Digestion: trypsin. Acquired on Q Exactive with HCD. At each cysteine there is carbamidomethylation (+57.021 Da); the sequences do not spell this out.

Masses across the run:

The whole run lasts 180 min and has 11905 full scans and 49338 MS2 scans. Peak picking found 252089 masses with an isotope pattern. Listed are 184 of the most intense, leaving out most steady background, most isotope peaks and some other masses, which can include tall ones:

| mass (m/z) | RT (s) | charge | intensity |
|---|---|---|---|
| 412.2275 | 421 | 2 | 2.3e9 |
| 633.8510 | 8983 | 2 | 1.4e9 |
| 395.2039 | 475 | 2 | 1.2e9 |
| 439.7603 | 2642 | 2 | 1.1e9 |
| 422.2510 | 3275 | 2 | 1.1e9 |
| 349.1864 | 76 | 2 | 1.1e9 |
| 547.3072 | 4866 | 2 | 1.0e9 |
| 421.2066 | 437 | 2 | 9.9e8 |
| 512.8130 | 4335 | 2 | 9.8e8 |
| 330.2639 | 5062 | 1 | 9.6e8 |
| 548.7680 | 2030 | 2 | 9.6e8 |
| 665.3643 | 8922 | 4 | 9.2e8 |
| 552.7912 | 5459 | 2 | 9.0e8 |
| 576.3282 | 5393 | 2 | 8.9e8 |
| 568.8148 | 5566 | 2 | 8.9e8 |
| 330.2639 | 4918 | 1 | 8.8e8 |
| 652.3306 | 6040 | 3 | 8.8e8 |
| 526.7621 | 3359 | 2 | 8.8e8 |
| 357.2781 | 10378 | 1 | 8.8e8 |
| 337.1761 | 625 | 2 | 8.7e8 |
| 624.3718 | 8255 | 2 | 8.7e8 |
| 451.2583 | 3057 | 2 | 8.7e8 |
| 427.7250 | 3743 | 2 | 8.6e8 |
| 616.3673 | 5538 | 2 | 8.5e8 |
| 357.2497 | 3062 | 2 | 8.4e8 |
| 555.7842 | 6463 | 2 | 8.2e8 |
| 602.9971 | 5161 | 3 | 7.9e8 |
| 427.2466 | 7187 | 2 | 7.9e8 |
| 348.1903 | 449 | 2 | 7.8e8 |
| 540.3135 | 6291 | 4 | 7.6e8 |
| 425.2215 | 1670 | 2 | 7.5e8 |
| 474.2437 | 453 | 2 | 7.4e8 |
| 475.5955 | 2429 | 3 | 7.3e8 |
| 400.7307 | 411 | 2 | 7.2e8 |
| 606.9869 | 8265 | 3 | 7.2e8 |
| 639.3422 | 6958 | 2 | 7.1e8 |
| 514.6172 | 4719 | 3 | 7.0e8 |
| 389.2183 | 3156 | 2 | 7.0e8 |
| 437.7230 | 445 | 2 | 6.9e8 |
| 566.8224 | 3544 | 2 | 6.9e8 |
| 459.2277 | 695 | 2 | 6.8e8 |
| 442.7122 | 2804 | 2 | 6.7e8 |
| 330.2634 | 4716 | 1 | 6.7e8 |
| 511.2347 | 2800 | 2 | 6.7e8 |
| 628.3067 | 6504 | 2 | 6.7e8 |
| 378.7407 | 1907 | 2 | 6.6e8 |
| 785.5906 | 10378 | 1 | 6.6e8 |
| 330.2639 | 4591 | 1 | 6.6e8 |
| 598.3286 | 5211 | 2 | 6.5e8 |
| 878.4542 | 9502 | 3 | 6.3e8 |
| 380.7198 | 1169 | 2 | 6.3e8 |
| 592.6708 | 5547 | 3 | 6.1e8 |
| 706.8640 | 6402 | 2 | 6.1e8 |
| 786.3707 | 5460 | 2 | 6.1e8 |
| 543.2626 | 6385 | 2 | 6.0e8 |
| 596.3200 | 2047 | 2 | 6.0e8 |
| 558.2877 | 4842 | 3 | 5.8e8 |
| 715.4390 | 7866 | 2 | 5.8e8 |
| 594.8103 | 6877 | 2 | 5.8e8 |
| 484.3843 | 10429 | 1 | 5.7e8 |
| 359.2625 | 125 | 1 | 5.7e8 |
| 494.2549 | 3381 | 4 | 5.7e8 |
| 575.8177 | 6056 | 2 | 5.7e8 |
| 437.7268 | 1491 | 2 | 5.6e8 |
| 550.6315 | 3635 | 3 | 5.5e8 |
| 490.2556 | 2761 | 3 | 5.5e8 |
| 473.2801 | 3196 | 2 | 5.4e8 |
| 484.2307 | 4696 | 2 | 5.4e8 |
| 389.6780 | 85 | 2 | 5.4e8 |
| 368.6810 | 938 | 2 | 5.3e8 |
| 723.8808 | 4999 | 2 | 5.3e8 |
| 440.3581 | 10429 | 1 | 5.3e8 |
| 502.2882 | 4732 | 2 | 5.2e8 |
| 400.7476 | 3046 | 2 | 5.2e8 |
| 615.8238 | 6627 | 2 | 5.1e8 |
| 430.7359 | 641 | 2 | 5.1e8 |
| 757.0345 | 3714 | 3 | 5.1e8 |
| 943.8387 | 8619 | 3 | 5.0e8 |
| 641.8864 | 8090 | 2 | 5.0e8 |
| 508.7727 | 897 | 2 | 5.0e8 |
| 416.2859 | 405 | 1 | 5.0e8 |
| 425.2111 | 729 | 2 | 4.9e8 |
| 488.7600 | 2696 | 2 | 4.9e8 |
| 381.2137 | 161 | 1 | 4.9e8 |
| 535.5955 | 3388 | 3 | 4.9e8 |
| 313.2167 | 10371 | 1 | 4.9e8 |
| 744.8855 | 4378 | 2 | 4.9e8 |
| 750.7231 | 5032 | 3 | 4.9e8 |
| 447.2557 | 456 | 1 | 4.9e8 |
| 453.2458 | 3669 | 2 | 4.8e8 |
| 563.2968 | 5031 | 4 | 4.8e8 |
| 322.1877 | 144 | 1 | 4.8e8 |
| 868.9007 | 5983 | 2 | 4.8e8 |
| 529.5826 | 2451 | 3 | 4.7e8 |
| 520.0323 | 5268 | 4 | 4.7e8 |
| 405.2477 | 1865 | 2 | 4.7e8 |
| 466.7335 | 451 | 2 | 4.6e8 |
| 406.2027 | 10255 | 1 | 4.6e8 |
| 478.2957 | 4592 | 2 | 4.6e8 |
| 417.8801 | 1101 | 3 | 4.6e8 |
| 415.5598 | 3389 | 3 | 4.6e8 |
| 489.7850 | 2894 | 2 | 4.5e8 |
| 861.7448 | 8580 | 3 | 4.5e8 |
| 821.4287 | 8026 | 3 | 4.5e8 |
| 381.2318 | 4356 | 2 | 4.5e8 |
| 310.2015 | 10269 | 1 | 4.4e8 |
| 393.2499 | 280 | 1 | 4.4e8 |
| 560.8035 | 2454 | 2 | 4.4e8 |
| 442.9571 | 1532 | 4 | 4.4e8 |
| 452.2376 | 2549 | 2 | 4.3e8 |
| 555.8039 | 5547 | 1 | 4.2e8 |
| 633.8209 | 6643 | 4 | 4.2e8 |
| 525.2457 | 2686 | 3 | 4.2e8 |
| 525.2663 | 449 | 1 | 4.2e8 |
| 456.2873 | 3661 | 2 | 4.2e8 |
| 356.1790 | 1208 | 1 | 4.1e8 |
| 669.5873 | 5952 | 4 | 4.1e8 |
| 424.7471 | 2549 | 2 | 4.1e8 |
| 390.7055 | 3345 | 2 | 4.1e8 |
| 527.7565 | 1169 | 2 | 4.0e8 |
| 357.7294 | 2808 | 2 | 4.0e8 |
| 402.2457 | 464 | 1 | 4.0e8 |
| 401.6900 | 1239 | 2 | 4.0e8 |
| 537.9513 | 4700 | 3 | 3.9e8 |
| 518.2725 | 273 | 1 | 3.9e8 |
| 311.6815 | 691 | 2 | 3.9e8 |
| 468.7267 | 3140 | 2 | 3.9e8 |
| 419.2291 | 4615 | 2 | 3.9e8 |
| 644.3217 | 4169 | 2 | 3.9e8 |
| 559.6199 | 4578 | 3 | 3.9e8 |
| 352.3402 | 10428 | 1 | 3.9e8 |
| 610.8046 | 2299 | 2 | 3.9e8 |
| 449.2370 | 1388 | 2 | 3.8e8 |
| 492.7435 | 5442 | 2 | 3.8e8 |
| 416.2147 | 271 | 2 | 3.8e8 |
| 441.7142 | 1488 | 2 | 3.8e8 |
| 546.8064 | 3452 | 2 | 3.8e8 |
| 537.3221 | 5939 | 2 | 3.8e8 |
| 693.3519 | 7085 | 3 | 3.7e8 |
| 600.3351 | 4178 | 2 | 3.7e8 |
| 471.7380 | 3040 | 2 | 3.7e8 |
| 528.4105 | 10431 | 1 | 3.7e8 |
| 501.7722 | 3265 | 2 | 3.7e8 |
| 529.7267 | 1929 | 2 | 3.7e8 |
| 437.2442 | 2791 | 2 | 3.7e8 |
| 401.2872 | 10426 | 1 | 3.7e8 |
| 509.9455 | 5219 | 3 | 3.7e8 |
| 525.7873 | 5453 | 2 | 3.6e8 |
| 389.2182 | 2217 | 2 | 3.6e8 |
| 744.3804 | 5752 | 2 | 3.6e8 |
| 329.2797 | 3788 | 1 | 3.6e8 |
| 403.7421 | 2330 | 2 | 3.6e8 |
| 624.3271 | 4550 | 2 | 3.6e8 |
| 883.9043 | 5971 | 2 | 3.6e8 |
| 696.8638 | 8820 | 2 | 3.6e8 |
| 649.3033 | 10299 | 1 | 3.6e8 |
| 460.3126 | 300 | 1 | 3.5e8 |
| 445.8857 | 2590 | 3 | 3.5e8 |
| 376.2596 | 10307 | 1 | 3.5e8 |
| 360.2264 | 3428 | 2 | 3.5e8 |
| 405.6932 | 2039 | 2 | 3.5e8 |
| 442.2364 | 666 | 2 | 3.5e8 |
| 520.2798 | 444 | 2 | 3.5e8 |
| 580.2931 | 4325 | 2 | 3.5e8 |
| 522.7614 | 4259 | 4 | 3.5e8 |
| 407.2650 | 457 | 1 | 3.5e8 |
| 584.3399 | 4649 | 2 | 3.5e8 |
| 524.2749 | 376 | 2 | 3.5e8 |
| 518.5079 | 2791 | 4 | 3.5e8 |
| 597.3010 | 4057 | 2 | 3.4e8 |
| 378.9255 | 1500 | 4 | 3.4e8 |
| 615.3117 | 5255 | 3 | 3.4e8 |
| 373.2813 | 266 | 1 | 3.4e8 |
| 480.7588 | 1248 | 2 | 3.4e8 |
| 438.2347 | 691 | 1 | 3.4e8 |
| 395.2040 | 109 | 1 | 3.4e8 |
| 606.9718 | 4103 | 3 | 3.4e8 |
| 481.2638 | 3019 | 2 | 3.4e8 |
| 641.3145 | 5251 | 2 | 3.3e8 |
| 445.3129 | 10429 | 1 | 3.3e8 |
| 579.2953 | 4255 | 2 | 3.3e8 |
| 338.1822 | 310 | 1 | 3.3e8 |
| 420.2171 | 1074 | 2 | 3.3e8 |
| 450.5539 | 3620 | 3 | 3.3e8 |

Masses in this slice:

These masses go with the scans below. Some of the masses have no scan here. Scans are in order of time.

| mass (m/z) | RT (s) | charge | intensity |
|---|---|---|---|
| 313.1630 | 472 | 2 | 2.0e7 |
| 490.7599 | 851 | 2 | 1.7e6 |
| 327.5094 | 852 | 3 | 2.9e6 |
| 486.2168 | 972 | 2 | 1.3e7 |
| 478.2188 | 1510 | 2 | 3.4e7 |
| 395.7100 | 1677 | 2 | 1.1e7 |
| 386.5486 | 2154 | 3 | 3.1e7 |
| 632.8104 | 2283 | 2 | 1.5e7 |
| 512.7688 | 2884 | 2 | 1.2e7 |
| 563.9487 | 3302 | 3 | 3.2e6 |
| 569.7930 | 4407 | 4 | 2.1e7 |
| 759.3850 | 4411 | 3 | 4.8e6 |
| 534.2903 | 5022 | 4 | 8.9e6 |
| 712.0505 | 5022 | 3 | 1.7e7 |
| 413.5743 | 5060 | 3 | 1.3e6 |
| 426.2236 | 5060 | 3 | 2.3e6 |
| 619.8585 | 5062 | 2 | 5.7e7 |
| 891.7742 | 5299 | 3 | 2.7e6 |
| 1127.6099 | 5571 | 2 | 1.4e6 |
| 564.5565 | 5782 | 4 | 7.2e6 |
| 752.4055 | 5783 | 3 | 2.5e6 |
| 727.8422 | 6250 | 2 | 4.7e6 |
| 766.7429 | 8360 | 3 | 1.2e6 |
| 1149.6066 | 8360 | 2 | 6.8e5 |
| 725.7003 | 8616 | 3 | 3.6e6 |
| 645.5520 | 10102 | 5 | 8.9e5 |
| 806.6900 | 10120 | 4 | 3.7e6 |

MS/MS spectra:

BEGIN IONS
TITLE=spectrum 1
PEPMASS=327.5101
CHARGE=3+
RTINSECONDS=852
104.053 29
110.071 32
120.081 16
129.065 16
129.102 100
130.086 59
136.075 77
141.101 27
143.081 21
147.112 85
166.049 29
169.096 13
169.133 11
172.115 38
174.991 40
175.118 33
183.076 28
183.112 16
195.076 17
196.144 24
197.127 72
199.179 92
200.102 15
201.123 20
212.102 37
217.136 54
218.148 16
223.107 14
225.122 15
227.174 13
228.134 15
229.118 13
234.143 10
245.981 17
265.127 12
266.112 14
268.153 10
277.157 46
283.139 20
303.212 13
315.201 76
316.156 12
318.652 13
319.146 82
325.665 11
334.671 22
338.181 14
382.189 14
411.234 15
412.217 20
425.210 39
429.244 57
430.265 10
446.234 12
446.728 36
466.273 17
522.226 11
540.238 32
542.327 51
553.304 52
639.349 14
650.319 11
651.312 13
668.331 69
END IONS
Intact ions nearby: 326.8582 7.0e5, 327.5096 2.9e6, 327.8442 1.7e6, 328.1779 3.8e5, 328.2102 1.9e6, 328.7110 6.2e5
Ions assigned:
ion	m/z
y1-H2O	129.10
y1	147.11
Imm-Y	136.08
y5	668.33
y1-NH3	130.09
y4	553.30
y4++	277.16
y7-NH3++	446.73
b2-NH3	183.08
y5++	334.67
y3	466.27
b2	200.10
y5-NH3	651.31
y2	303.21
y7-H2O++	446.23
int(DSYR)	522.23
y5-H2O++	325.67
y5-H2O	650.32
y4-H2O++	268.15
Candidate: AQLDSYRK
Probability: 0.99
Not ruled out: n/a

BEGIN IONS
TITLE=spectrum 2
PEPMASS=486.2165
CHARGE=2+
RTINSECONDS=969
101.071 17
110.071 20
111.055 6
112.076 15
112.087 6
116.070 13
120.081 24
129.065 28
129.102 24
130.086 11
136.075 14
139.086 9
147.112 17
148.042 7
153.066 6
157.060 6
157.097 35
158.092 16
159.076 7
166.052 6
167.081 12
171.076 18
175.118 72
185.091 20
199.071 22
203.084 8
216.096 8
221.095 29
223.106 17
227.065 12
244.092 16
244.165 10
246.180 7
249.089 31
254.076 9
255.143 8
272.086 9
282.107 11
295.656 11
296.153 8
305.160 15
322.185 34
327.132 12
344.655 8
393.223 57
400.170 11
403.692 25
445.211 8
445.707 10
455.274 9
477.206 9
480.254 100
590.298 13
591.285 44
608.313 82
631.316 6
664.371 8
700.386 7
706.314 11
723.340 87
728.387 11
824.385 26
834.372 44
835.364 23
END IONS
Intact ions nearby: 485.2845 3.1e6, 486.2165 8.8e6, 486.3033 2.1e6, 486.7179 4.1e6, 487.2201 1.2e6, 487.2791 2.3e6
Ions assigned:
ion	m/z
y4	480.25
y6	723.34
y5	608.31
y1	175.12
y3	393.22
y5-NH3	591.29
y2	322.19
b2	249.09
a2	221.10
y7	824.39
y7-H2O++	403.69
Imm-F	120.08
b2-CH4SO	185.09
Imm-Q	101.07
int(DQ)	244.09
y1-NH3	158.09
y2-NH3	305.16
y5-H2O	590.30
y5-H2O++	295.66
y6-NH3	706.31
prec-H2O++	477.21
int(QS)	216.10
int(SA)	159.08
Imm-R-NH3	112.09
Candidate: M[+15.9949]TDQSAFR
Probability: 0.99
Not ruled out: n/a

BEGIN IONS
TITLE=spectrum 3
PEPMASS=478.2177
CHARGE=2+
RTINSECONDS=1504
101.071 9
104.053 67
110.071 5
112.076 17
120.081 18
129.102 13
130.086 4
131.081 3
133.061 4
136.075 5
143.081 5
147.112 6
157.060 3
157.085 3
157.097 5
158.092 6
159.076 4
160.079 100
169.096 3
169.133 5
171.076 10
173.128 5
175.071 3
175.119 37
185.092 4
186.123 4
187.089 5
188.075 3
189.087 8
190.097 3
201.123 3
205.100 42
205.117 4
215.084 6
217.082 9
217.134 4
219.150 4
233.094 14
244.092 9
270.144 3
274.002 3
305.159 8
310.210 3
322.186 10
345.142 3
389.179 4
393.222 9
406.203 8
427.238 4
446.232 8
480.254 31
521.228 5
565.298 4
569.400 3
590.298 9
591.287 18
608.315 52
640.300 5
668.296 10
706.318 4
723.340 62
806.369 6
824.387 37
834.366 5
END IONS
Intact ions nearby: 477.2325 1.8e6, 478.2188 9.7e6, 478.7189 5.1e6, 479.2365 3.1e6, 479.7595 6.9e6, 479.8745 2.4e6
Relative to scan 2, this peptide measures about 16.00 Da lighter. The peaks in common include scan 2's y1, y2, y3, y4, y5, y6 and y7. Moved by the same mass: scan 2's b2 to 233.09.
Ions assigned:
ion	m/z
Imm-M	104.05
y6	723.34
y5	608.32
a2	205.10
y7	824.39
y1	175.12
y4	480.25
Imm-F	120.08
y5-NH3	591.29
b2	233.09
y2	322.19
y3	393.22
int(TD)	217.08
int(DQ)	244.09
Imm-Q	101.07
y5-H2O	590.30
y2-NH3	305.16
int(TD-CO)	189.09
b2-H2O	215.08
y7-H2O	806.37
y1-NH3	158.09
y6-NH3	706.32
int(SA)	159.08
int(TDQ)	345.14
int(SA-CO)	131.08
Candidate: MTDQSAFR
Probability: 0.99
Not ruled out: n/a

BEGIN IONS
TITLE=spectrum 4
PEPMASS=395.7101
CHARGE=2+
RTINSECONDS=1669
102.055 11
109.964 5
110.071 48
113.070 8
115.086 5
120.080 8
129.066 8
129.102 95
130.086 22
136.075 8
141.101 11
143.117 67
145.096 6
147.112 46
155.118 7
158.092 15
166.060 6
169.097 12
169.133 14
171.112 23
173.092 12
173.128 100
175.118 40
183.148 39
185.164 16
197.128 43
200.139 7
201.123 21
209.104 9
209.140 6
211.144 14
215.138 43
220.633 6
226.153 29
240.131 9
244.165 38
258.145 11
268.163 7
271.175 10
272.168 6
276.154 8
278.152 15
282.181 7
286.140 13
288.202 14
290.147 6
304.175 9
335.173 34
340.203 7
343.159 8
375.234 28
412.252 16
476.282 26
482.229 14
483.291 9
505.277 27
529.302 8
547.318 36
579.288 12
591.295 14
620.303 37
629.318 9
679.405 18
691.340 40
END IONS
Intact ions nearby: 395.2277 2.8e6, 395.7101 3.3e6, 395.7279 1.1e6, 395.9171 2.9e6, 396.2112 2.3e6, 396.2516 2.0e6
Ions assigned:
ion	m/z
y1-H2O	129.10
a2	143.12
y1	147.11
y7	691.34
y6	620.30
y3	335.17
y5	505.28
b2	171.11
y1-NH3	130.09
y2	278.15
b3	286.14
a3	258.15
b4	343.16
Candidate: VADGLGMK
Probability: 0.99
Not ruled out: n/a

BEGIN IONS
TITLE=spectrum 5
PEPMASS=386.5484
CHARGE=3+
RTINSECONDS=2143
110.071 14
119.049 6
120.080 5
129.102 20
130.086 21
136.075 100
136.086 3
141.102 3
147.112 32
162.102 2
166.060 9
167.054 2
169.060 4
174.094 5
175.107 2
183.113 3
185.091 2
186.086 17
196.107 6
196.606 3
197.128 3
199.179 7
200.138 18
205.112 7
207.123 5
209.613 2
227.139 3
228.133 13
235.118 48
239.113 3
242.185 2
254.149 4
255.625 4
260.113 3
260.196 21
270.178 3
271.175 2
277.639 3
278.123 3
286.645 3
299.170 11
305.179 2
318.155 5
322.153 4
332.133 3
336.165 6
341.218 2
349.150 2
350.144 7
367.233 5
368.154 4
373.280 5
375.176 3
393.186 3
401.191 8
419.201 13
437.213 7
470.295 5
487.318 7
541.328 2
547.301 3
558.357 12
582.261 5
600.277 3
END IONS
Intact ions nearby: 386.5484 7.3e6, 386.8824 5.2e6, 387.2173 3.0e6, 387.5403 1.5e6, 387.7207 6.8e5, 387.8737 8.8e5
Ions assigned:
ion	m/z
Imm-Y	136.08
b2	235.12
y1	147.11
y2	260.20
y1-NH3	130.09
y1-H2O	129.10
int(NI-CO)	200.14
int(AN)	186.09
Imm-H	110.07
b4-H2O	419.20
int(NI)	228.13
y5	558.36
int(ANI)	299.17
b4	437.21
y4	487.32
b3	336.17
a2	207.12
y4-NH3	470.30
b5-H2O	582.26
y3	373.28
b3-H2O	318.16
b5	600.28
int(HT)	239.11
int(YAN)	349.15
y2-H2O	242.19
y5-NH3	541.33
int(NII)	341.22
Candidate: PHTTYANIIK
Probability: 0.99
Not ruled out: n/a

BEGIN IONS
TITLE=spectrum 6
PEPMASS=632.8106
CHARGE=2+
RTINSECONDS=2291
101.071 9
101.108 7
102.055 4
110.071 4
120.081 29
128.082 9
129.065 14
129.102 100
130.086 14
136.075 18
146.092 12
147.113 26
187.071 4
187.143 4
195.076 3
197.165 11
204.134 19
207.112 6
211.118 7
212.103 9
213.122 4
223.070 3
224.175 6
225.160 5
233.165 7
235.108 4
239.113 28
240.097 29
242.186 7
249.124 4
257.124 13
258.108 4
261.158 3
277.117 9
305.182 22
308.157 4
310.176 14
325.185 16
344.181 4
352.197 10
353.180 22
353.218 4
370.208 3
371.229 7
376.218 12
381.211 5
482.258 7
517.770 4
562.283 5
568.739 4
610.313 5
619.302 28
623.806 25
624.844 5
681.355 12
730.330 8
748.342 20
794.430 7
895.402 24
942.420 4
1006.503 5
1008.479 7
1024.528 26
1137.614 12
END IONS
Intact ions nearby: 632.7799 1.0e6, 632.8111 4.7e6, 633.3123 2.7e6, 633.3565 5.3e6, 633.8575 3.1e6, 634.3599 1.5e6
Ions assigned:
ion	m/z
y1-H2O	129.10
Imm-F	120.08
b2-NH3	240.10
y7	619.30
b2-H2O	239.11
y1	147.11
prec-H2O++	623.81
b3-NH3	353.18
y3	305.18
y8	748.34
y2	204.13
y1-NH3	130.09
b2	257.12
y4	376.22
b3-H2O	352.20
int(FE)	277.12
a1	101.07
y8-H2O	730.33
int(IF-CO)	233.17
Imm-K	101.11
y6	562.28
int(EG)	187.07
int(FE-CO)	249.12
b9-H2O	942.42
Imm-E	102.06
int(GEA)	258.11
int(IF)	261.16
b3	370.21
Candidate: QQIFEGGEATGK
Probability: 0.99
Not ruled out: n/a
Likely interfering peptide: KLETIAQTAYK [z=2] - b2 242.19, y2 310.18, b3 371.23, y3 381.21, y4 482.26, y6 681.36, y9 1024.53, y10 1137.61

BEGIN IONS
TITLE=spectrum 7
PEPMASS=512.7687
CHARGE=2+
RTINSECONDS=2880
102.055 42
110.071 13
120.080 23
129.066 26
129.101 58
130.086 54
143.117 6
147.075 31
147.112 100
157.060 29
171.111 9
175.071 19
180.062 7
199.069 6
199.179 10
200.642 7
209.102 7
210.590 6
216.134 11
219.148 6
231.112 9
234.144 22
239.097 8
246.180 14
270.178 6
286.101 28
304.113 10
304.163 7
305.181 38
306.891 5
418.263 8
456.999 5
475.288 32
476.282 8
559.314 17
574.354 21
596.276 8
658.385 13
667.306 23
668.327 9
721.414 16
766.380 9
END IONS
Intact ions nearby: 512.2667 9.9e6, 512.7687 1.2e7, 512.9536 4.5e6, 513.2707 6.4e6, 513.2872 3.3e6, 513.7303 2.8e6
Ions assigned:
ion	m/z
y1	147.11
y1-H2O	129.10
y1-NH3	130.09
Imm-E	102.06
y3	305.18
y5	475.29
a2	147.08
b2-H2O	157.06
b3-H2O	286.10
Imm-F	120.08
y2	234.14
y6	574.35
b2	175.07
y7	721.41
y2-H2O	216.13
b3	304.11
int(GI)	171.11
y4	418.26
int(FVG)	304.16
int(VGI)	270.18
int(GI-CO)	143.12
Candidate: SSEFVGIASK
Probability: 0.99
Not ruled out: n/a

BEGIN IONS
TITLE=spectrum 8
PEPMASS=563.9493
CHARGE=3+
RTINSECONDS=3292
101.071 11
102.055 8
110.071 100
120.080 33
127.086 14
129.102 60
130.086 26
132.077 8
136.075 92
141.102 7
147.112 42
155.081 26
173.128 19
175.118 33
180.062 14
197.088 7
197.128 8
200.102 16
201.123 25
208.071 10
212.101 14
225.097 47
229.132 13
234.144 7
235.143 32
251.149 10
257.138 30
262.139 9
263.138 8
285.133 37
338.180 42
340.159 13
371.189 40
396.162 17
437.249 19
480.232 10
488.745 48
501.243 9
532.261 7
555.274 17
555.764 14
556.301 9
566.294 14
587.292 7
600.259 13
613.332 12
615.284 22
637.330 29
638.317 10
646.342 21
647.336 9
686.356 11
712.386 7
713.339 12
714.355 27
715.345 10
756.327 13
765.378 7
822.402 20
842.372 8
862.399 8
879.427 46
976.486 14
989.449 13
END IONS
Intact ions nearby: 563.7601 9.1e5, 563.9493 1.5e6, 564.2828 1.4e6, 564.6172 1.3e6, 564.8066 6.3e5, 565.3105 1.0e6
Ions assigned:
ion	m/z
Imm-H	110.07
Imm-Y	136.08
y9++	488.75
b2	225.10
y8	879.43
b3	338.18
y1	175.12
int(YV-CO)	235.14
y5	637.33
b7	714.36
int(PG)	155.08
b6	615.28
y7	822.40
y3	437.25
int(QA)	200.10
int(PGG)	212.10
int(PG-CO)	127.09
y9	976.49
y4	566.29
int(PGGQ)	340.16
a7	686.36
Imm-Q	101.07
y9-NH3++	480.23
int(HL)	251.15
b4	501.24
int(YV)	263.14
Imm-E	102.06
int(VP)	197.13
y8-NH3	862.40
y6	765.38
a6	587.29
Candidate: SHLYGGVPGGQAEYVR
Probability: 0.99
Not ruled out: n/a

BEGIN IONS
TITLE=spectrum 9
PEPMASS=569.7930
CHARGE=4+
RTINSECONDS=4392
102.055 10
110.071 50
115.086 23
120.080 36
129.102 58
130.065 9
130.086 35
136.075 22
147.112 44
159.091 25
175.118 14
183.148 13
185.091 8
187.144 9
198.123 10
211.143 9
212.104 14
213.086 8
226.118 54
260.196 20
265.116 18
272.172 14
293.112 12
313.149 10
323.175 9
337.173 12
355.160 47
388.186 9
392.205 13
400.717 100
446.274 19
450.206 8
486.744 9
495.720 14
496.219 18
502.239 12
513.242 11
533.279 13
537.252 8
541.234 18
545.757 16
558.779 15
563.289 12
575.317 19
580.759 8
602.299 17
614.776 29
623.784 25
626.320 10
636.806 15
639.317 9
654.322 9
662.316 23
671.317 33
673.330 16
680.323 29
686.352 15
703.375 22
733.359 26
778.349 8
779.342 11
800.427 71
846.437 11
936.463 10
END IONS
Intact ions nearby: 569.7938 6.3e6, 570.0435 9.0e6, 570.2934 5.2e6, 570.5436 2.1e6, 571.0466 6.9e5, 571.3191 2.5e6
Ions assigned:
ion	m/z
y6++	400.72
y6	800.43
y1-H2O	129.10
int(PQ)	226.12
Imm-H	110.07
int(PQE)	355.16
y1	147.11
y1-NH3	130.09
b13-H2O++	680.32
Imm-W	159.09
y5	703.38
y2	260.20
y4	575.32
y3	446.27
b11++	602.30
b12-H2O++	636.81
b10++	558.78
y5-NH3	686.35
int(PN)	212.10
y6-NH3++	392.21
a2	183.15
b5	563.29
int(PQ-CO)	198.12
Imm-E	102.06
int(PNT)	313.15
b2	211.14
int(PQEWL)	654.32
int(PNTH)	450.21
Candidate: IPNTHLVM[+15.9949]HGSSSVPQEWLK
Probability: 0.99
Not ruled out: n/a

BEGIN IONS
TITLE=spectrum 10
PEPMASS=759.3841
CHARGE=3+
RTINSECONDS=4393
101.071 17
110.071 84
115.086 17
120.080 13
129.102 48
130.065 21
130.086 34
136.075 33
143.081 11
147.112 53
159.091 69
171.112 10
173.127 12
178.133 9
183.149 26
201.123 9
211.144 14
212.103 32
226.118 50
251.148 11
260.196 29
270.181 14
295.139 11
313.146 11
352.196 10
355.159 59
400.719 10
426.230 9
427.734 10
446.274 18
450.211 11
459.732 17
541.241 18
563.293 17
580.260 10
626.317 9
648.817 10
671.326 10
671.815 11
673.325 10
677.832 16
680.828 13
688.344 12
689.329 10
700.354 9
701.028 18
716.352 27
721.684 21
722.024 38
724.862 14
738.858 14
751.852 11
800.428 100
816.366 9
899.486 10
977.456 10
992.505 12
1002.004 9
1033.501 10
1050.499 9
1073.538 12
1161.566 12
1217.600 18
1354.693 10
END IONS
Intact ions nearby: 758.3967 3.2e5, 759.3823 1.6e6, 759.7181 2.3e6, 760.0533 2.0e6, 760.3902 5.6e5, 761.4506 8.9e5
Same neutral mass as scan 9, in a different charge state and at about the same time. Recurring here: that scan's b2, b5, y1, y2, y3, y6 and y6++.
Ions assigned:
ion	m/z
y6	800.43
Imm-H	110.07
Imm-W	159.09
int(PQE)	355.16
y1	147.11
int(PQ)	226.12
y1-H2O	129.10
y1-NH3	130.09
int(PN)	212.10
y2	260.20
a2	183.15
int(PQEW)	541.24
y11	1217.60
y3	446.27
b5	563.29
Imm-Q	101.07
y12++	677.83
b2	211.14
b14++	738.86
b13-NH3++	680.83
y19-NH3++	1073.54
int(PNT)	313.15
int(HL)	251.15
int(PNT-H2O)	295.14
y5++	352.20
y7	899.49
y18++	1033.50
y12	1354.69
y6++	400.72
b13++	689.33
b4	426.23
Candidate: IPNTHLVM[+15.9949]HGSSSVPQEWLK
Probability: 0.99
Not ruled out: n/a

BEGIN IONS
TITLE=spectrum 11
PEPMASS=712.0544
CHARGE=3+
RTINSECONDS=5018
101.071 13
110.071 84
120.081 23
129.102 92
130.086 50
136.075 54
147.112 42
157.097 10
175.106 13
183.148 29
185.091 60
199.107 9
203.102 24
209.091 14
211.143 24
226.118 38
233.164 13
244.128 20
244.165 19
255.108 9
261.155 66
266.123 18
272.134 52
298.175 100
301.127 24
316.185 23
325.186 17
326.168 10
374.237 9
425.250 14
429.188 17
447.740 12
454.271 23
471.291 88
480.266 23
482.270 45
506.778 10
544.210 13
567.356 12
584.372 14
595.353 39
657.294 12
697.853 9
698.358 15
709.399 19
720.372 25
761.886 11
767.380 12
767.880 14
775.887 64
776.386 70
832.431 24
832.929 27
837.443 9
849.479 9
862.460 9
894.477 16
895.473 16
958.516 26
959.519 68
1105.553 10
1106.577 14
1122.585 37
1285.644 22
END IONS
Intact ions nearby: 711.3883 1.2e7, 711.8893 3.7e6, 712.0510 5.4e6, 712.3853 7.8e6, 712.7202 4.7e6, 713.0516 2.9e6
Ions assigned:
ion	m/z
y1-H2O	129.10
y4	471.29
Imm-H	110.07
b13++ iso1	776.39
y2	261.16
b13++	775.89
Imm-Y	136.08
b2	272.13
y1-NH3	130.09
b4	482.27
y1	147.11
b5	595.35
b10	1122.59
int(PI-CO)	183.15
b14++ iso1	832.93
b14++	832.43
int(PI)	211.14
int(YH)	301.13
y4-NH3	454.27
b11	1285.64
y2-NH3	244.13
b6	709.40
int(HQ)	266.12
int(YHQ)	429.19
int(PLN)	325.19
b8 iso1	895.47
b8	894.48
y7++	425.25
b13-NH3++ iso1	767.88
y5	584.37
Imm-Q	101.07
int(DYHQ)	544.21
b8++	447.74
y5-NH3	567.36
b13-NH3++	767.38
y13-NH3++	761.89
int(DPI)	326.17
y8++	506.78
b10-NH3	1105.55
b7	837.44
y3	374.24
y7	849.48
b2-NH3	255.11
Candidate: RDPILNQGIDYHQIPLNK
Probability: 0.99
Not ruled out: n/a

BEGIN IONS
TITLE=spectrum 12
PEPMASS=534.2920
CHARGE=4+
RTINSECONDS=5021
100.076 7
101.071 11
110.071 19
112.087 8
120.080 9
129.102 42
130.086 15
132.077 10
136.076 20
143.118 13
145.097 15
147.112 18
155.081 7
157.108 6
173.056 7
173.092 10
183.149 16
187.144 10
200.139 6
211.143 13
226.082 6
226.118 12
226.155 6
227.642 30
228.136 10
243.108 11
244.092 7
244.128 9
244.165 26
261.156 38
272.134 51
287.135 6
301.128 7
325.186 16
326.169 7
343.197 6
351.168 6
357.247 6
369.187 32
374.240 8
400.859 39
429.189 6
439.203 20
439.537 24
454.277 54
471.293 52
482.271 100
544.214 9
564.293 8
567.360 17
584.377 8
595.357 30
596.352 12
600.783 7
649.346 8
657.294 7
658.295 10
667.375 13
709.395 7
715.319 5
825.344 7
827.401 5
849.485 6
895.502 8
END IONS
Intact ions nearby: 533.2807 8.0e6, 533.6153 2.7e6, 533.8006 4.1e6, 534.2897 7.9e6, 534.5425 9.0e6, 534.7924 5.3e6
Same neutral mass as scan 11, in a different charge state and at about the same time. Recurring here: scan 11's b5, b6, y1, y2, y3, y4, y5 and y7.
Ions assigned:
ion	m/z
b4	482.27
a4	454.28
y4	471.29
b2	272.13
y1-H2O	129.10
y2	261.16
b3	369.19
b5	595.36
Imm-Y	136.08
Imm-H	110.07
y1	147.11
a5	567.36
int(PLN)	325.19
int(PI-CO)	183.15
y1-NH3	130.09
int(PI)	211.14
Imm-Q	101.07
int(NQ)	243.11
int(LN)	228.14
y2-NH3	244.13
int(DYHQ)	544.21
Imm-R-NH3	112.09
y9++	564.29
y3	374.24
y5	584.38
y11++	649.35
b6	709.40
int(DPI)	326.17
int(YH)	301.13
y7	849.49
int(LN-CO)	200.14
int(YHQ)	429.19
Candidate: RDPILNQGIDYHQIPLNK
Probability: 0.99
Not ruled out: n/a

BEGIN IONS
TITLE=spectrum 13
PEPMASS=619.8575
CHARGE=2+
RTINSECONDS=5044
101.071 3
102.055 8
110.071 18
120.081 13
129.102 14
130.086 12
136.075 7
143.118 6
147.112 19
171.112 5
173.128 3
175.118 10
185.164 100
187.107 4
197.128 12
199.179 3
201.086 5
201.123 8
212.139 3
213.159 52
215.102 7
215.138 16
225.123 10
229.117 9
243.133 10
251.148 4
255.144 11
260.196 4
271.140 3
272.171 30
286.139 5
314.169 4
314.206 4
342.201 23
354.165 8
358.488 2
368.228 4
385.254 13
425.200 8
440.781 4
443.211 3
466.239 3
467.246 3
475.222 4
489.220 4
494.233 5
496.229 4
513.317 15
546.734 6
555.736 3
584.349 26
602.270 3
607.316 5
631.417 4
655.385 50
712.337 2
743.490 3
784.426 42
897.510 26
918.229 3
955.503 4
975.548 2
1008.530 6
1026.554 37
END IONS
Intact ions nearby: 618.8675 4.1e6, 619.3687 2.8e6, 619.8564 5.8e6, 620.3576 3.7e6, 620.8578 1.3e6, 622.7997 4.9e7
Ions assigned:
ion	m/z
a2	185.16
b2	213.16
y6	655.39
y7	784.43
y9	1026.55
y2	272.17
y5	584.35
y8	897.51
b3	342.20
int(EL-CO)	215.14
y4	513.32
y3	385.25
y2-NH3	255.14
int(EL)	243.13
y1	175.12
int(EL-H2O)	225.12
int(VE)	229.12
int(VE-CO)	201.12
Imm-E	102.06
int(EA)	201.09
int(LEA)	314.17
y3-NH3	368.23
a3	314.21
Imm-Q	101.07
int(ELEA)	443.21
int(AAQ)	271.14
Candidate: LVELEAAQLPR
Probability: 0.99
Not ruled out: n/a

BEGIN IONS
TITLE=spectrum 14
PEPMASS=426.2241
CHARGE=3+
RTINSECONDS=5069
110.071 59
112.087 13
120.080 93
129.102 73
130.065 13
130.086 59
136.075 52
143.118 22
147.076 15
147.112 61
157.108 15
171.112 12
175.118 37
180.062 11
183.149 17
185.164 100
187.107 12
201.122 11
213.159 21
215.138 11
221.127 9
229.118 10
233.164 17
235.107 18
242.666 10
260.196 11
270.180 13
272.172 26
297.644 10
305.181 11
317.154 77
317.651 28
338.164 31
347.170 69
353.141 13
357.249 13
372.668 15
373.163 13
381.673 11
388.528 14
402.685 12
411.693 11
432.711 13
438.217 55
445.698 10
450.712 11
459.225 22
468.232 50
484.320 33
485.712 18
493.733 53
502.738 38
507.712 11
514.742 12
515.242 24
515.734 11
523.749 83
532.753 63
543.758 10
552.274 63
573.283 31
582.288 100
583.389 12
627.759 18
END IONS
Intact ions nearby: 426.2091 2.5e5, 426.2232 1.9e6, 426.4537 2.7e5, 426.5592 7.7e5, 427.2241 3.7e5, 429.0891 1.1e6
Compared with scan 13, the neutral mass is about 37.95 Da heavier. The peaks in common include that scan's b2, y1 and y2.
Ions assigned:
ion	m/z
a2	185.16
y10++	582.29
y9-H2O++	523.75
y9++	532.75
y8++	468.23
y1	175.12
y10-H2O++	573.28
y2	272.17
y8-H2O++	459.23
b2	213.16
y1-H2O	157.11
y10+++	388.53
Imm-R-NH3	112.09
y7-H2O++	402.69
y7++	411.69
Candidate: LVELEAAQLPR and a calcium ion in place of two protons (+37.947 Da), position not fixed by the fragments
Probability: 0.60
Not ruled out: n/a

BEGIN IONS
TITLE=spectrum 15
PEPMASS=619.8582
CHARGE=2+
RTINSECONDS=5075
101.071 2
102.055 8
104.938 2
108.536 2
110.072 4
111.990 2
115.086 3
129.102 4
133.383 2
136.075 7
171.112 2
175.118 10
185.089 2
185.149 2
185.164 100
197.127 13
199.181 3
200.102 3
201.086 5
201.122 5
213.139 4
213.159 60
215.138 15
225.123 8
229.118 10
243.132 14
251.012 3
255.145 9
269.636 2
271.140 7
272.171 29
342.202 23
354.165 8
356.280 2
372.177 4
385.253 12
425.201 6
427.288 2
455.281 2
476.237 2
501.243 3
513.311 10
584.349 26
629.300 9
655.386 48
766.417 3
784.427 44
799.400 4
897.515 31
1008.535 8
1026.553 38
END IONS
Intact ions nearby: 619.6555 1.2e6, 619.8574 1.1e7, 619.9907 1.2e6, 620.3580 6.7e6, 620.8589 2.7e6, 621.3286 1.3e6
The same precursor as scan 13. The peaks in common include that scan's y2, y3, y4, y5, y6, y7, y8 and y9.
Ions assigned:
ion	m/z
a2	185.16
b2	213.16
y6	655.39
y7	784.43
y9	1026.55
y8	897.52
y2	272.17
y5	584.35
b3	342.20
int(EL-CO)	215.14
int(EL)	243.13
y3	385.25
int(VE)	229.12
y1	175.12
y4	513.31
y2-NH3	255.15
y9-H2O	1008.54
int(ELE-H2O)	354.17
Imm-E	102.06
int(EL-H2O)	225.12
int(AAQ)	271.14
int(EA)	201.09
int(VE-CO)	201.12
int(ELE)	372.18
y7-H2O	766.42
int(AQ)	200.10
a4	427.29
b4	455.28
Imm-Q	101.07
Candidate: LVELEAAQLPR
Probability: 0.99
Not ruled out: n/a

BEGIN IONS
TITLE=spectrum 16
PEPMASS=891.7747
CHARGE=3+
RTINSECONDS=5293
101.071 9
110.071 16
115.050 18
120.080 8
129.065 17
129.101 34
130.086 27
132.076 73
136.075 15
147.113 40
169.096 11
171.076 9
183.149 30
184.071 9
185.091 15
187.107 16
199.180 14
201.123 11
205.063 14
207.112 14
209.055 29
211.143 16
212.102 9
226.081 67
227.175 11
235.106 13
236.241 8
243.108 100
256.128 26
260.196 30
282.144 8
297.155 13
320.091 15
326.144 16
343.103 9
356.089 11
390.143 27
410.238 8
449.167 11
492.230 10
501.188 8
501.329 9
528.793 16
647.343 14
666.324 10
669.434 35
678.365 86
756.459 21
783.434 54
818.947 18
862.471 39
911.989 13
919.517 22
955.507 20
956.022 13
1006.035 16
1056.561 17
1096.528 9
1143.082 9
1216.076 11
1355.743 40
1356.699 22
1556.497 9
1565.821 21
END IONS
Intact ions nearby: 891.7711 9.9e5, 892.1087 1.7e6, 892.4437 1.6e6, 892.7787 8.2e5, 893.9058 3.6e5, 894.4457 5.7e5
Ions assigned:
ion	m/z
b2	243.11
y12++	678.37
b2-NH3	226.08
y14++	783.43
y12	1355.74
y1	147.11
y16++	862.47
y6	669.43
y1-H2O	129.10
int(PL-CO)	183.15
y2	260.20
y1-NH3	130.09
int(SAP)	256.13
y8	919.52
y7	756.46
y18++	955.51
y15++	818.95
int(SV)	187.11
int(PL)	211.14
y9++	528.79
y19++	1006.04
Imm-H	110.07
int(SP)	185.09
Imm-Y	136.08
int(II-CO)	199.18
int(PAQ)	297.16
y17++	911.99
int(AP)	169.10
int(II)	227.18
Imm-Q	101.07
int(PAQI)	410.24
Candidate: NQMGDN[+0.9840]TSVSAPLPTTHYSPAQIIK selected as M+2
Probability: 0.60
Not ruled out: NQMGDNTSVSAPLPTTHYSPAQIIK selected as M+3 (confidence 0.30)

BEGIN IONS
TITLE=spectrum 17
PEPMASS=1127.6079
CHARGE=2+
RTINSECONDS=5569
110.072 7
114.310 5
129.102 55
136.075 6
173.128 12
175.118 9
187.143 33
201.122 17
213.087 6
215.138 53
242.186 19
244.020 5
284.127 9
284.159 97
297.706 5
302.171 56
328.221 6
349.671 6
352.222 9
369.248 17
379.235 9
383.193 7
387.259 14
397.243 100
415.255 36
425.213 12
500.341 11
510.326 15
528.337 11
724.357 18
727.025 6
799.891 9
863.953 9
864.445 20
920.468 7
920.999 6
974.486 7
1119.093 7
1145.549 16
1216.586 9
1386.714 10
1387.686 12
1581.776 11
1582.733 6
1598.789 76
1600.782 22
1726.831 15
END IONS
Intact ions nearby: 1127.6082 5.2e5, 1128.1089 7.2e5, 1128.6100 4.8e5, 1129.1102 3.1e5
Ions assigned:
ion	m/z
b4-H2O	397.24
b3-H2O	284.16
y15	1598.79
b3	302.17
b2	215.14
b4	415.26
a2	187.14
int(IK)	242.19
y6	724.36
int(LS)	201.12
y10	1145.55
b5-H2O	510.33
a4	387.26
int(LS-CO)	173.13
y3	425.21
b5	528.34
a5	500.34
y15-NH3	1581.78
y13	1386.71
y16++	863.95
y15++	799.89
y1	175.12
y11	1216.59
prec-NH3++	1119.09
Imm-H	110.07
int(PDAV)	383.19
int(PD)	213.09
Imm-Y	136.08
Candidate: TLSIIKPDAVAGNHIGEIYSR
Probability: 0.99
Not ruled out: n/a

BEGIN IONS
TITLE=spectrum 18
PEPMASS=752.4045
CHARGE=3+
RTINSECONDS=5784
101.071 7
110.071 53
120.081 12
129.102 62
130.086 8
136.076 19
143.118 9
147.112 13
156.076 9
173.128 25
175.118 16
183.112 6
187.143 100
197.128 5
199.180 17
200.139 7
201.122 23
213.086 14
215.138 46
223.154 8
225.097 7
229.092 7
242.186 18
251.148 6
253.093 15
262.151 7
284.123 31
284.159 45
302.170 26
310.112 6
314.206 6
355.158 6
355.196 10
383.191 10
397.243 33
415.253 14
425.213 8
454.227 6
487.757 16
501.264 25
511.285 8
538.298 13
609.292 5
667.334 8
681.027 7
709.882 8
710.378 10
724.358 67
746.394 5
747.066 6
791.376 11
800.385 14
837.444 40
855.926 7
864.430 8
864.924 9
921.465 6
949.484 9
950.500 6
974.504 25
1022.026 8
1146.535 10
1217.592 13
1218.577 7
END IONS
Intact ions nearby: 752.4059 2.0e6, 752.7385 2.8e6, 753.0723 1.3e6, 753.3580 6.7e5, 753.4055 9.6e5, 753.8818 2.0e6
Compared with scan 17, the neutral mass is about 0.99 Da heavier. The peaks in common include that scan's b2, b3, b4, y1, y3 and y6. Shifted by that mass, divided by the ion's charge: that scan's y10 to 1146.54, y11 to 1217.59, y15++ to 800.39, y16++ to 864.43.
Ions assigned:
ion	m/z
a2	187.14
y6	724.36
Imm-H	110.07
b2	215.14
b3-H2O	284.16
y7	837.44
b4-H2O	397.24
int(PDA)	284.12
b3	302.17
int(LS-CO)	173.13
y8	974.50
int(LS)	201.12
Imm-Y	136.08
int(IK)	242.19
y8++	487.76
y1	175.12
int(N[+0.9840]H)	253.09
y15++	800.39
b4	415.25
int(PD)	213.09
y4	538.30
y11	1217.59
y15-H2O++	791.38
y10	1146.54
int(PDAV)	383.19
b14++ iso1	710.38
y16++ iso1	864.92
int(HI-CO)	223.15
y3	425.21
y5	667.33
b14++	709.88
y16++	864.43
y16-NH3++	855.93
y2	262.15
int(N[+0.9840]H-CO)	225.10
y19+++	681.03
int(HI)	251.15
int(LSI)	314.21
int(GN[+0.9840]H)	310.11
int(LS-H2O)	183.11
int(PDAVA)	454.23
b2-H2O	197.13
y11++	609.29
prec-H2O+++	746.39
Candidate: TLSIIKPDAVAGN[+0.9840]HIGEIYSR
Probability: 0.95
Not ruled out: n/a

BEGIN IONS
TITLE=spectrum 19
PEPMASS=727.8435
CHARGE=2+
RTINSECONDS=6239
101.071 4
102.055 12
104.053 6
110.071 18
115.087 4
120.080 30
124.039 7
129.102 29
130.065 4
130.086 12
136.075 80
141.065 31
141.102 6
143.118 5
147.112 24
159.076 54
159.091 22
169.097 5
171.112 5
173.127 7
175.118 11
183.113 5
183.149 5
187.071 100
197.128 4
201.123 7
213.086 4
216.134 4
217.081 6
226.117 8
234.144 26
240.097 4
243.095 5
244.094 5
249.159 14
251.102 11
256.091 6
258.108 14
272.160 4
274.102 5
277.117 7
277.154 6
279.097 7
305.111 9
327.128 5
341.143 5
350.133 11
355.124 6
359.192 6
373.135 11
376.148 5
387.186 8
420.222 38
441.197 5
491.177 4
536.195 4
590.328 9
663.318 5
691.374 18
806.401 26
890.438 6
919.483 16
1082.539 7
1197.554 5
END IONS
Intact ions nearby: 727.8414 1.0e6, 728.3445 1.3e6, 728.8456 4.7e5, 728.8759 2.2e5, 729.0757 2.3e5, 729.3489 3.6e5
Ions assigned:
ion	m/z
b2	187.07
Imm-Y	136.08
a2	159.08
y3	420.22
y1-H2O	129.10
y7	806.40
y2	234.14
y1	147.11
Imm-W	159.09
y6	691.37
y8	919.48
b3	258.11
int(YL-CO)	249.16
y1-NH3	130.09
Imm-E	102.06
int(ADY)	350.13
b4	373.14
int(DY-CO)	251.10
y5	590.33
int(LDTG)	387.19
int(DY)	279.10
y9	1082.54
int(DTG-H2O)	256.09
int(DT)	217.08
int(YL)	277.15
b4-H2O	355.12
int(DTG)	274.10
int(GI-CO)	143.12
int(GI)	171.11
y2-H2O	216.13
b3-H2O	240.10
int(TGI)	272.16
b5	536.20
Candidate: GEADYLDTGIWSK
Probability: 0.99
Not ruled out: n/a

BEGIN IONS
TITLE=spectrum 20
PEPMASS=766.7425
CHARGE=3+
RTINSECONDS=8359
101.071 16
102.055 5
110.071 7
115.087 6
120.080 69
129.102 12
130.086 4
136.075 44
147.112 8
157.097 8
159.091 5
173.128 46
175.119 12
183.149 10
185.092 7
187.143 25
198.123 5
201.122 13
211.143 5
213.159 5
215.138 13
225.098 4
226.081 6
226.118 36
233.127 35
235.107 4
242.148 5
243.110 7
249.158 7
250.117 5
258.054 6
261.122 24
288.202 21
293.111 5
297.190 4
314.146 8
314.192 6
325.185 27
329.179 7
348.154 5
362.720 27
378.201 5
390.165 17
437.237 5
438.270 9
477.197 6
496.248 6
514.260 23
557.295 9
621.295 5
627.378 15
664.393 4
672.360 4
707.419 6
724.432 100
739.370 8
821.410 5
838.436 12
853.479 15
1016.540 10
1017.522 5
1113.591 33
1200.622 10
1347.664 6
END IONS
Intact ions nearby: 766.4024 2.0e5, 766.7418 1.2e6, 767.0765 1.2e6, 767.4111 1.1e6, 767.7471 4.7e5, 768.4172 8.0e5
Ions assigned:
ion	m/z
y6	724.43
Imm-F	120.08
a2	173.13
Imm-Y	136.08
int(PQ)	226.12
int(PY-CO)	233.13
y9	1113.59
y6++	362.72
int(PQV)	325.19
int(PY)	261.12
b5	514.26
y2	288.20
int(PYE)	390.17
Imm-Q	101.07
y5	627.38
y7	853.48
b2	201.12
y1	175.12
b8	838.44
y10	1200.62
int(PL-CO)	183.15
y8	1016.54
y9++	557.30
int(PQVL)	438.27
b7	739.37
int(QNA)	314.15
int(SP-CO)	157.10
int(SP)	185.09
b3	329.18
y5++	314.19
b5-H2O	496.25
int(SPYE)	477.20
b8-NH3	821.41
int(PQ-CO)	198.12
int(SPY)	348.15
int(IQ)	242.15
int(YE)	293.11
int(EPPL)	437.24
int(PL)	211.14
Imm-E	102.06
int(VL)	213.16
int(FS)	235.11
Candidate: SIQNAPQVLFSPYEPPLELR
Probability: 0.99
Not ruled out: n/a

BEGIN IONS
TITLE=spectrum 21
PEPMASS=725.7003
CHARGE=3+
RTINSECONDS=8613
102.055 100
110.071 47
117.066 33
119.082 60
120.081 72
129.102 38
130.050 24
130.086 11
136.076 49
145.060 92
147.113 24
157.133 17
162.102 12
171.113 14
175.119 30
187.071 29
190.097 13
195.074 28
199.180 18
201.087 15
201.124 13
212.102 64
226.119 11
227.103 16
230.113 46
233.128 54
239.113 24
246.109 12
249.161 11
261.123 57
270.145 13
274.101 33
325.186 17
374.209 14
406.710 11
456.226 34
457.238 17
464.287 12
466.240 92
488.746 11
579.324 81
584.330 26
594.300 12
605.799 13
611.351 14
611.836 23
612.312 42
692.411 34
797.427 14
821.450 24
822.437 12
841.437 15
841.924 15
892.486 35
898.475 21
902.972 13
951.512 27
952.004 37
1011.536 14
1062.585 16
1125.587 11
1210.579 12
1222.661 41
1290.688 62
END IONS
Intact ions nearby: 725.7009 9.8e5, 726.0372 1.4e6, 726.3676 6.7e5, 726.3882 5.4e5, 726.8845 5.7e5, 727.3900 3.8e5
Ions assigned:
ion	m/z
Imm-E	102.06
b2	145.06
y4	466.24
y5	579.32
Imm-F	120.08
y12	1290.69
Imm-Y	136.08
Imm-H	110.07
int(PYITH)	612.31
y8	892.49
y6	692.41
a2	117.07
b3	274.10
y1	175.12
y7	821.45
y10	1062.59
int(PYI)	374.21
y16++	902.97
a3	246.11
Candidate: SGEPYITHPMAVAEILGSFR
Probability: 0.99
Not ruled out: n/a

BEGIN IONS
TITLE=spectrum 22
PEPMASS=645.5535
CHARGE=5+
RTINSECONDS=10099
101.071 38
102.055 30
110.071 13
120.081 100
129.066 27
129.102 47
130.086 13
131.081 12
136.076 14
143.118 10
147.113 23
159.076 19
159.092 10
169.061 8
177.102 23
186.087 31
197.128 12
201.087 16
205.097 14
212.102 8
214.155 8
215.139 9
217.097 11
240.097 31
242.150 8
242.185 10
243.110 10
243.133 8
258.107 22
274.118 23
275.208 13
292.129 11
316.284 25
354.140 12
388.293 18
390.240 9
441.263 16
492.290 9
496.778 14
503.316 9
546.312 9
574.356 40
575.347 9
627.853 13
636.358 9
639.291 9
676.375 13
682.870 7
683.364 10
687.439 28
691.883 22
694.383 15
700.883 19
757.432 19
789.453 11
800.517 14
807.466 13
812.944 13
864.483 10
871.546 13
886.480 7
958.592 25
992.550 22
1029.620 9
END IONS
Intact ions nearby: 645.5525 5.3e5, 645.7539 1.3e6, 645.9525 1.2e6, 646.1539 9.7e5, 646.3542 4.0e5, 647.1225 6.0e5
Ions assigned:
ion	m/z
Imm-F	120.08
y1-H2O	129.10
y5	574.36
a2	101.07
int(EQ-H2O)	240.10
int(GQ)	186.09
Imm-E	102.06
y6	687.44
b2	129.07
y9	958.59
int(GF-CO)	177.10
y1	147.11
int(GFS-H2O)	274.12
int(EQ)	258.11
b10	992.55
b14++	691.88
y14++	757.43
y13++	700.88
int(SA)	159.08
y3	388.29
int(AE)	201.09
b7	694.38
int(GF)	205.10
b10++	496.78
y7	800.52
y8	871.55
Imm-H	110.07
y1-NH3	130.09
y12-NH3++	627.85
y2	275.21
y15-NH3++	812.94
b7-H2O	676.38
b8	807.47
int(SA-CO)	131.08
int(TI-H2O)	197.13
int(GFS)	292.13
b8-H2O	789.45
b14-NH3++	683.36
int(LK)	242.19
int(QN)	243.11
b9	864.48
y12++	636.36
y4	503.32
y10	1029.62
b11++	546.31
int(TI)	215.14
b5	492.29
b3	242.15
a3	214.16
int(IE)	243.13
b14-H2O++	682.87
Candidate: AGIIHTTIGQVGFSAEQIEQNASALIADLKK
Probability: 0.99
Not ruled out: n/a

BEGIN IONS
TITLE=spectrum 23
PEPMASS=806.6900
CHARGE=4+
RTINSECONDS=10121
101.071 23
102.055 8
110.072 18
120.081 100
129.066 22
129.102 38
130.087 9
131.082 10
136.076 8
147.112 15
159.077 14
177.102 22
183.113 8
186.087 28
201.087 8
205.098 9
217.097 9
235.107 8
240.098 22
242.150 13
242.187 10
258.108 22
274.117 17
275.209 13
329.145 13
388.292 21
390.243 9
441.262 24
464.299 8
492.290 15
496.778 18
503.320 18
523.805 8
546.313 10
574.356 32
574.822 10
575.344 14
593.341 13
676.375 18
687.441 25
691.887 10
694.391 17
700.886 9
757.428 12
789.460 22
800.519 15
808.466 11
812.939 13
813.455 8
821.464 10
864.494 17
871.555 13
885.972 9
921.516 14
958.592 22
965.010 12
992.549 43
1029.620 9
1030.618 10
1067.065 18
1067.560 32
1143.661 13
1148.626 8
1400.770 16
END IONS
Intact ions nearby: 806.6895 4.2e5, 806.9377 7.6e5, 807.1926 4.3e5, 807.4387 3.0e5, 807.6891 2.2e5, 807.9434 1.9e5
The same neutral mass as scan 22, at another charge and at about the same time. Recurring here: scan 22's y5, y6, y7, y8, y9, y10, y13++ and y14++.
Ions assigned:
ion	m/z
Imm-F	120.08
b10	992.55
y1-H2O	129.10
y5	574.36
y20++ iso1	1067.56
int(GQ)	186.09
y6	687.44
a2	101.07
int(EQ-H2O)	240.10
int(GF-CO)	177.10
y9	958.59
b2	129.07
b8-H2O	789.46
int(EQ)	258.11
y3	388.29
y4	503.32
b10++	496.78
y20++	1067.07
b7-H2O	676.38
Imm-H	110.07
b9	864.49
b7	694.39
y13	1400.77
b5	492.29
y1	147.11
y7	800.52
y17++	921.52
int(SA)	159.08
y11	1143.66
int(AEQ)	329.15
y15-NH3++	812.94
b3	242.15
b6	593.34
y8	871.56
y2	275.21
y14++	757.43
y18++	965.01
b12++	574.82
int(SA-CO)	131.08
b11++	546.31
int(LK)	242.19
y10 iso1	1030.62
y15++	821.46
b14++	691.89
int(FS-H2O)	217.10
y13++	700.89
y10	1029.62
int(GF)	205.10
y16++	885.97
y1-NH3	130.09
int(AE)	201.09
b12	1148.63
int(FS)	235.11
Imm-E	102.06
a5	464.30
Candidate: AGIIHTTIGQVGFSAEQIEQNASALIADLKK
Probability: 0.99
Not ruled out: n/a

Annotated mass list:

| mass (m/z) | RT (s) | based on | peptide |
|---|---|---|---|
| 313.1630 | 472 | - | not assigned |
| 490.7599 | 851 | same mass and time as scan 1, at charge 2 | AQLDSYRK |
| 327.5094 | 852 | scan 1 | AQLDSYRK |
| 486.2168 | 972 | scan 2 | M[+15.9949]TDQSAFR |
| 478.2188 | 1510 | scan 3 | MTDQSAFR |
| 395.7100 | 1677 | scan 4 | VADGLGMK |
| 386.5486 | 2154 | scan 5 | PHTTYANIIK |
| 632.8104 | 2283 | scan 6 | QQIFEGGEATGK |
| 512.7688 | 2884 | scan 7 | SSEFVGIASK |
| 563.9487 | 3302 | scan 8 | SHLYGGVPGGQAEYVR |
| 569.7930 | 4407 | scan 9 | IPNTHLVM[+15.9949]HGSSSVPQEWLK |
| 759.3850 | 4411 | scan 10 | IPNTHLVM[+15.9949]HGSSSVPQEWLK |
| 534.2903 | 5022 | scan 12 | RDPILNQGIDYHQIPLNK |
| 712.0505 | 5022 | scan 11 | RDPILNQGIDYHQIPLNK |
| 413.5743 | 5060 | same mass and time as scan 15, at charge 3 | LVELEAAQLPR |
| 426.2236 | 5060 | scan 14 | LVELEAAQLPR and a calcium ion in place of two protons (+37.947 Da), position not fixed by the fragments (uncertain) |
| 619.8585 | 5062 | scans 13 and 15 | LVELEAAQLPR |
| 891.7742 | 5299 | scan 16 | NQMGDN[+0.9840]TSVSAPLPTTHYSPAQIIK selected as M+2 (uncertain) |
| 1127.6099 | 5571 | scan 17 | TLSIIKPDAVAGNHIGEIYSR |
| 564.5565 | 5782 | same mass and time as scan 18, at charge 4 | TLSIIKPDAVAGN[+0.9840]HIGEIYSR |
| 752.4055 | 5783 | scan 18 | TLSIIKPDAVAGN[+0.9840]HIGEIYSR |
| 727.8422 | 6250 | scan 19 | GEADYLDTGIWSK |
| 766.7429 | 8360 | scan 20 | SIQNAPQVLFSPYEPPLELR |
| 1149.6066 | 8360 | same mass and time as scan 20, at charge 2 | SIQNAPQVLFSPYEPPLELR |
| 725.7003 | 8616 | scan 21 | SGEPYITHPMAVAEILGSFR |
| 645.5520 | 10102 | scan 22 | AGIIHTTIGQVGFSAEQIEQNASALIADLKK |
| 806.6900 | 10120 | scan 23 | AGIIHTTIGQVGFSAEQIEQNASALIADLKK |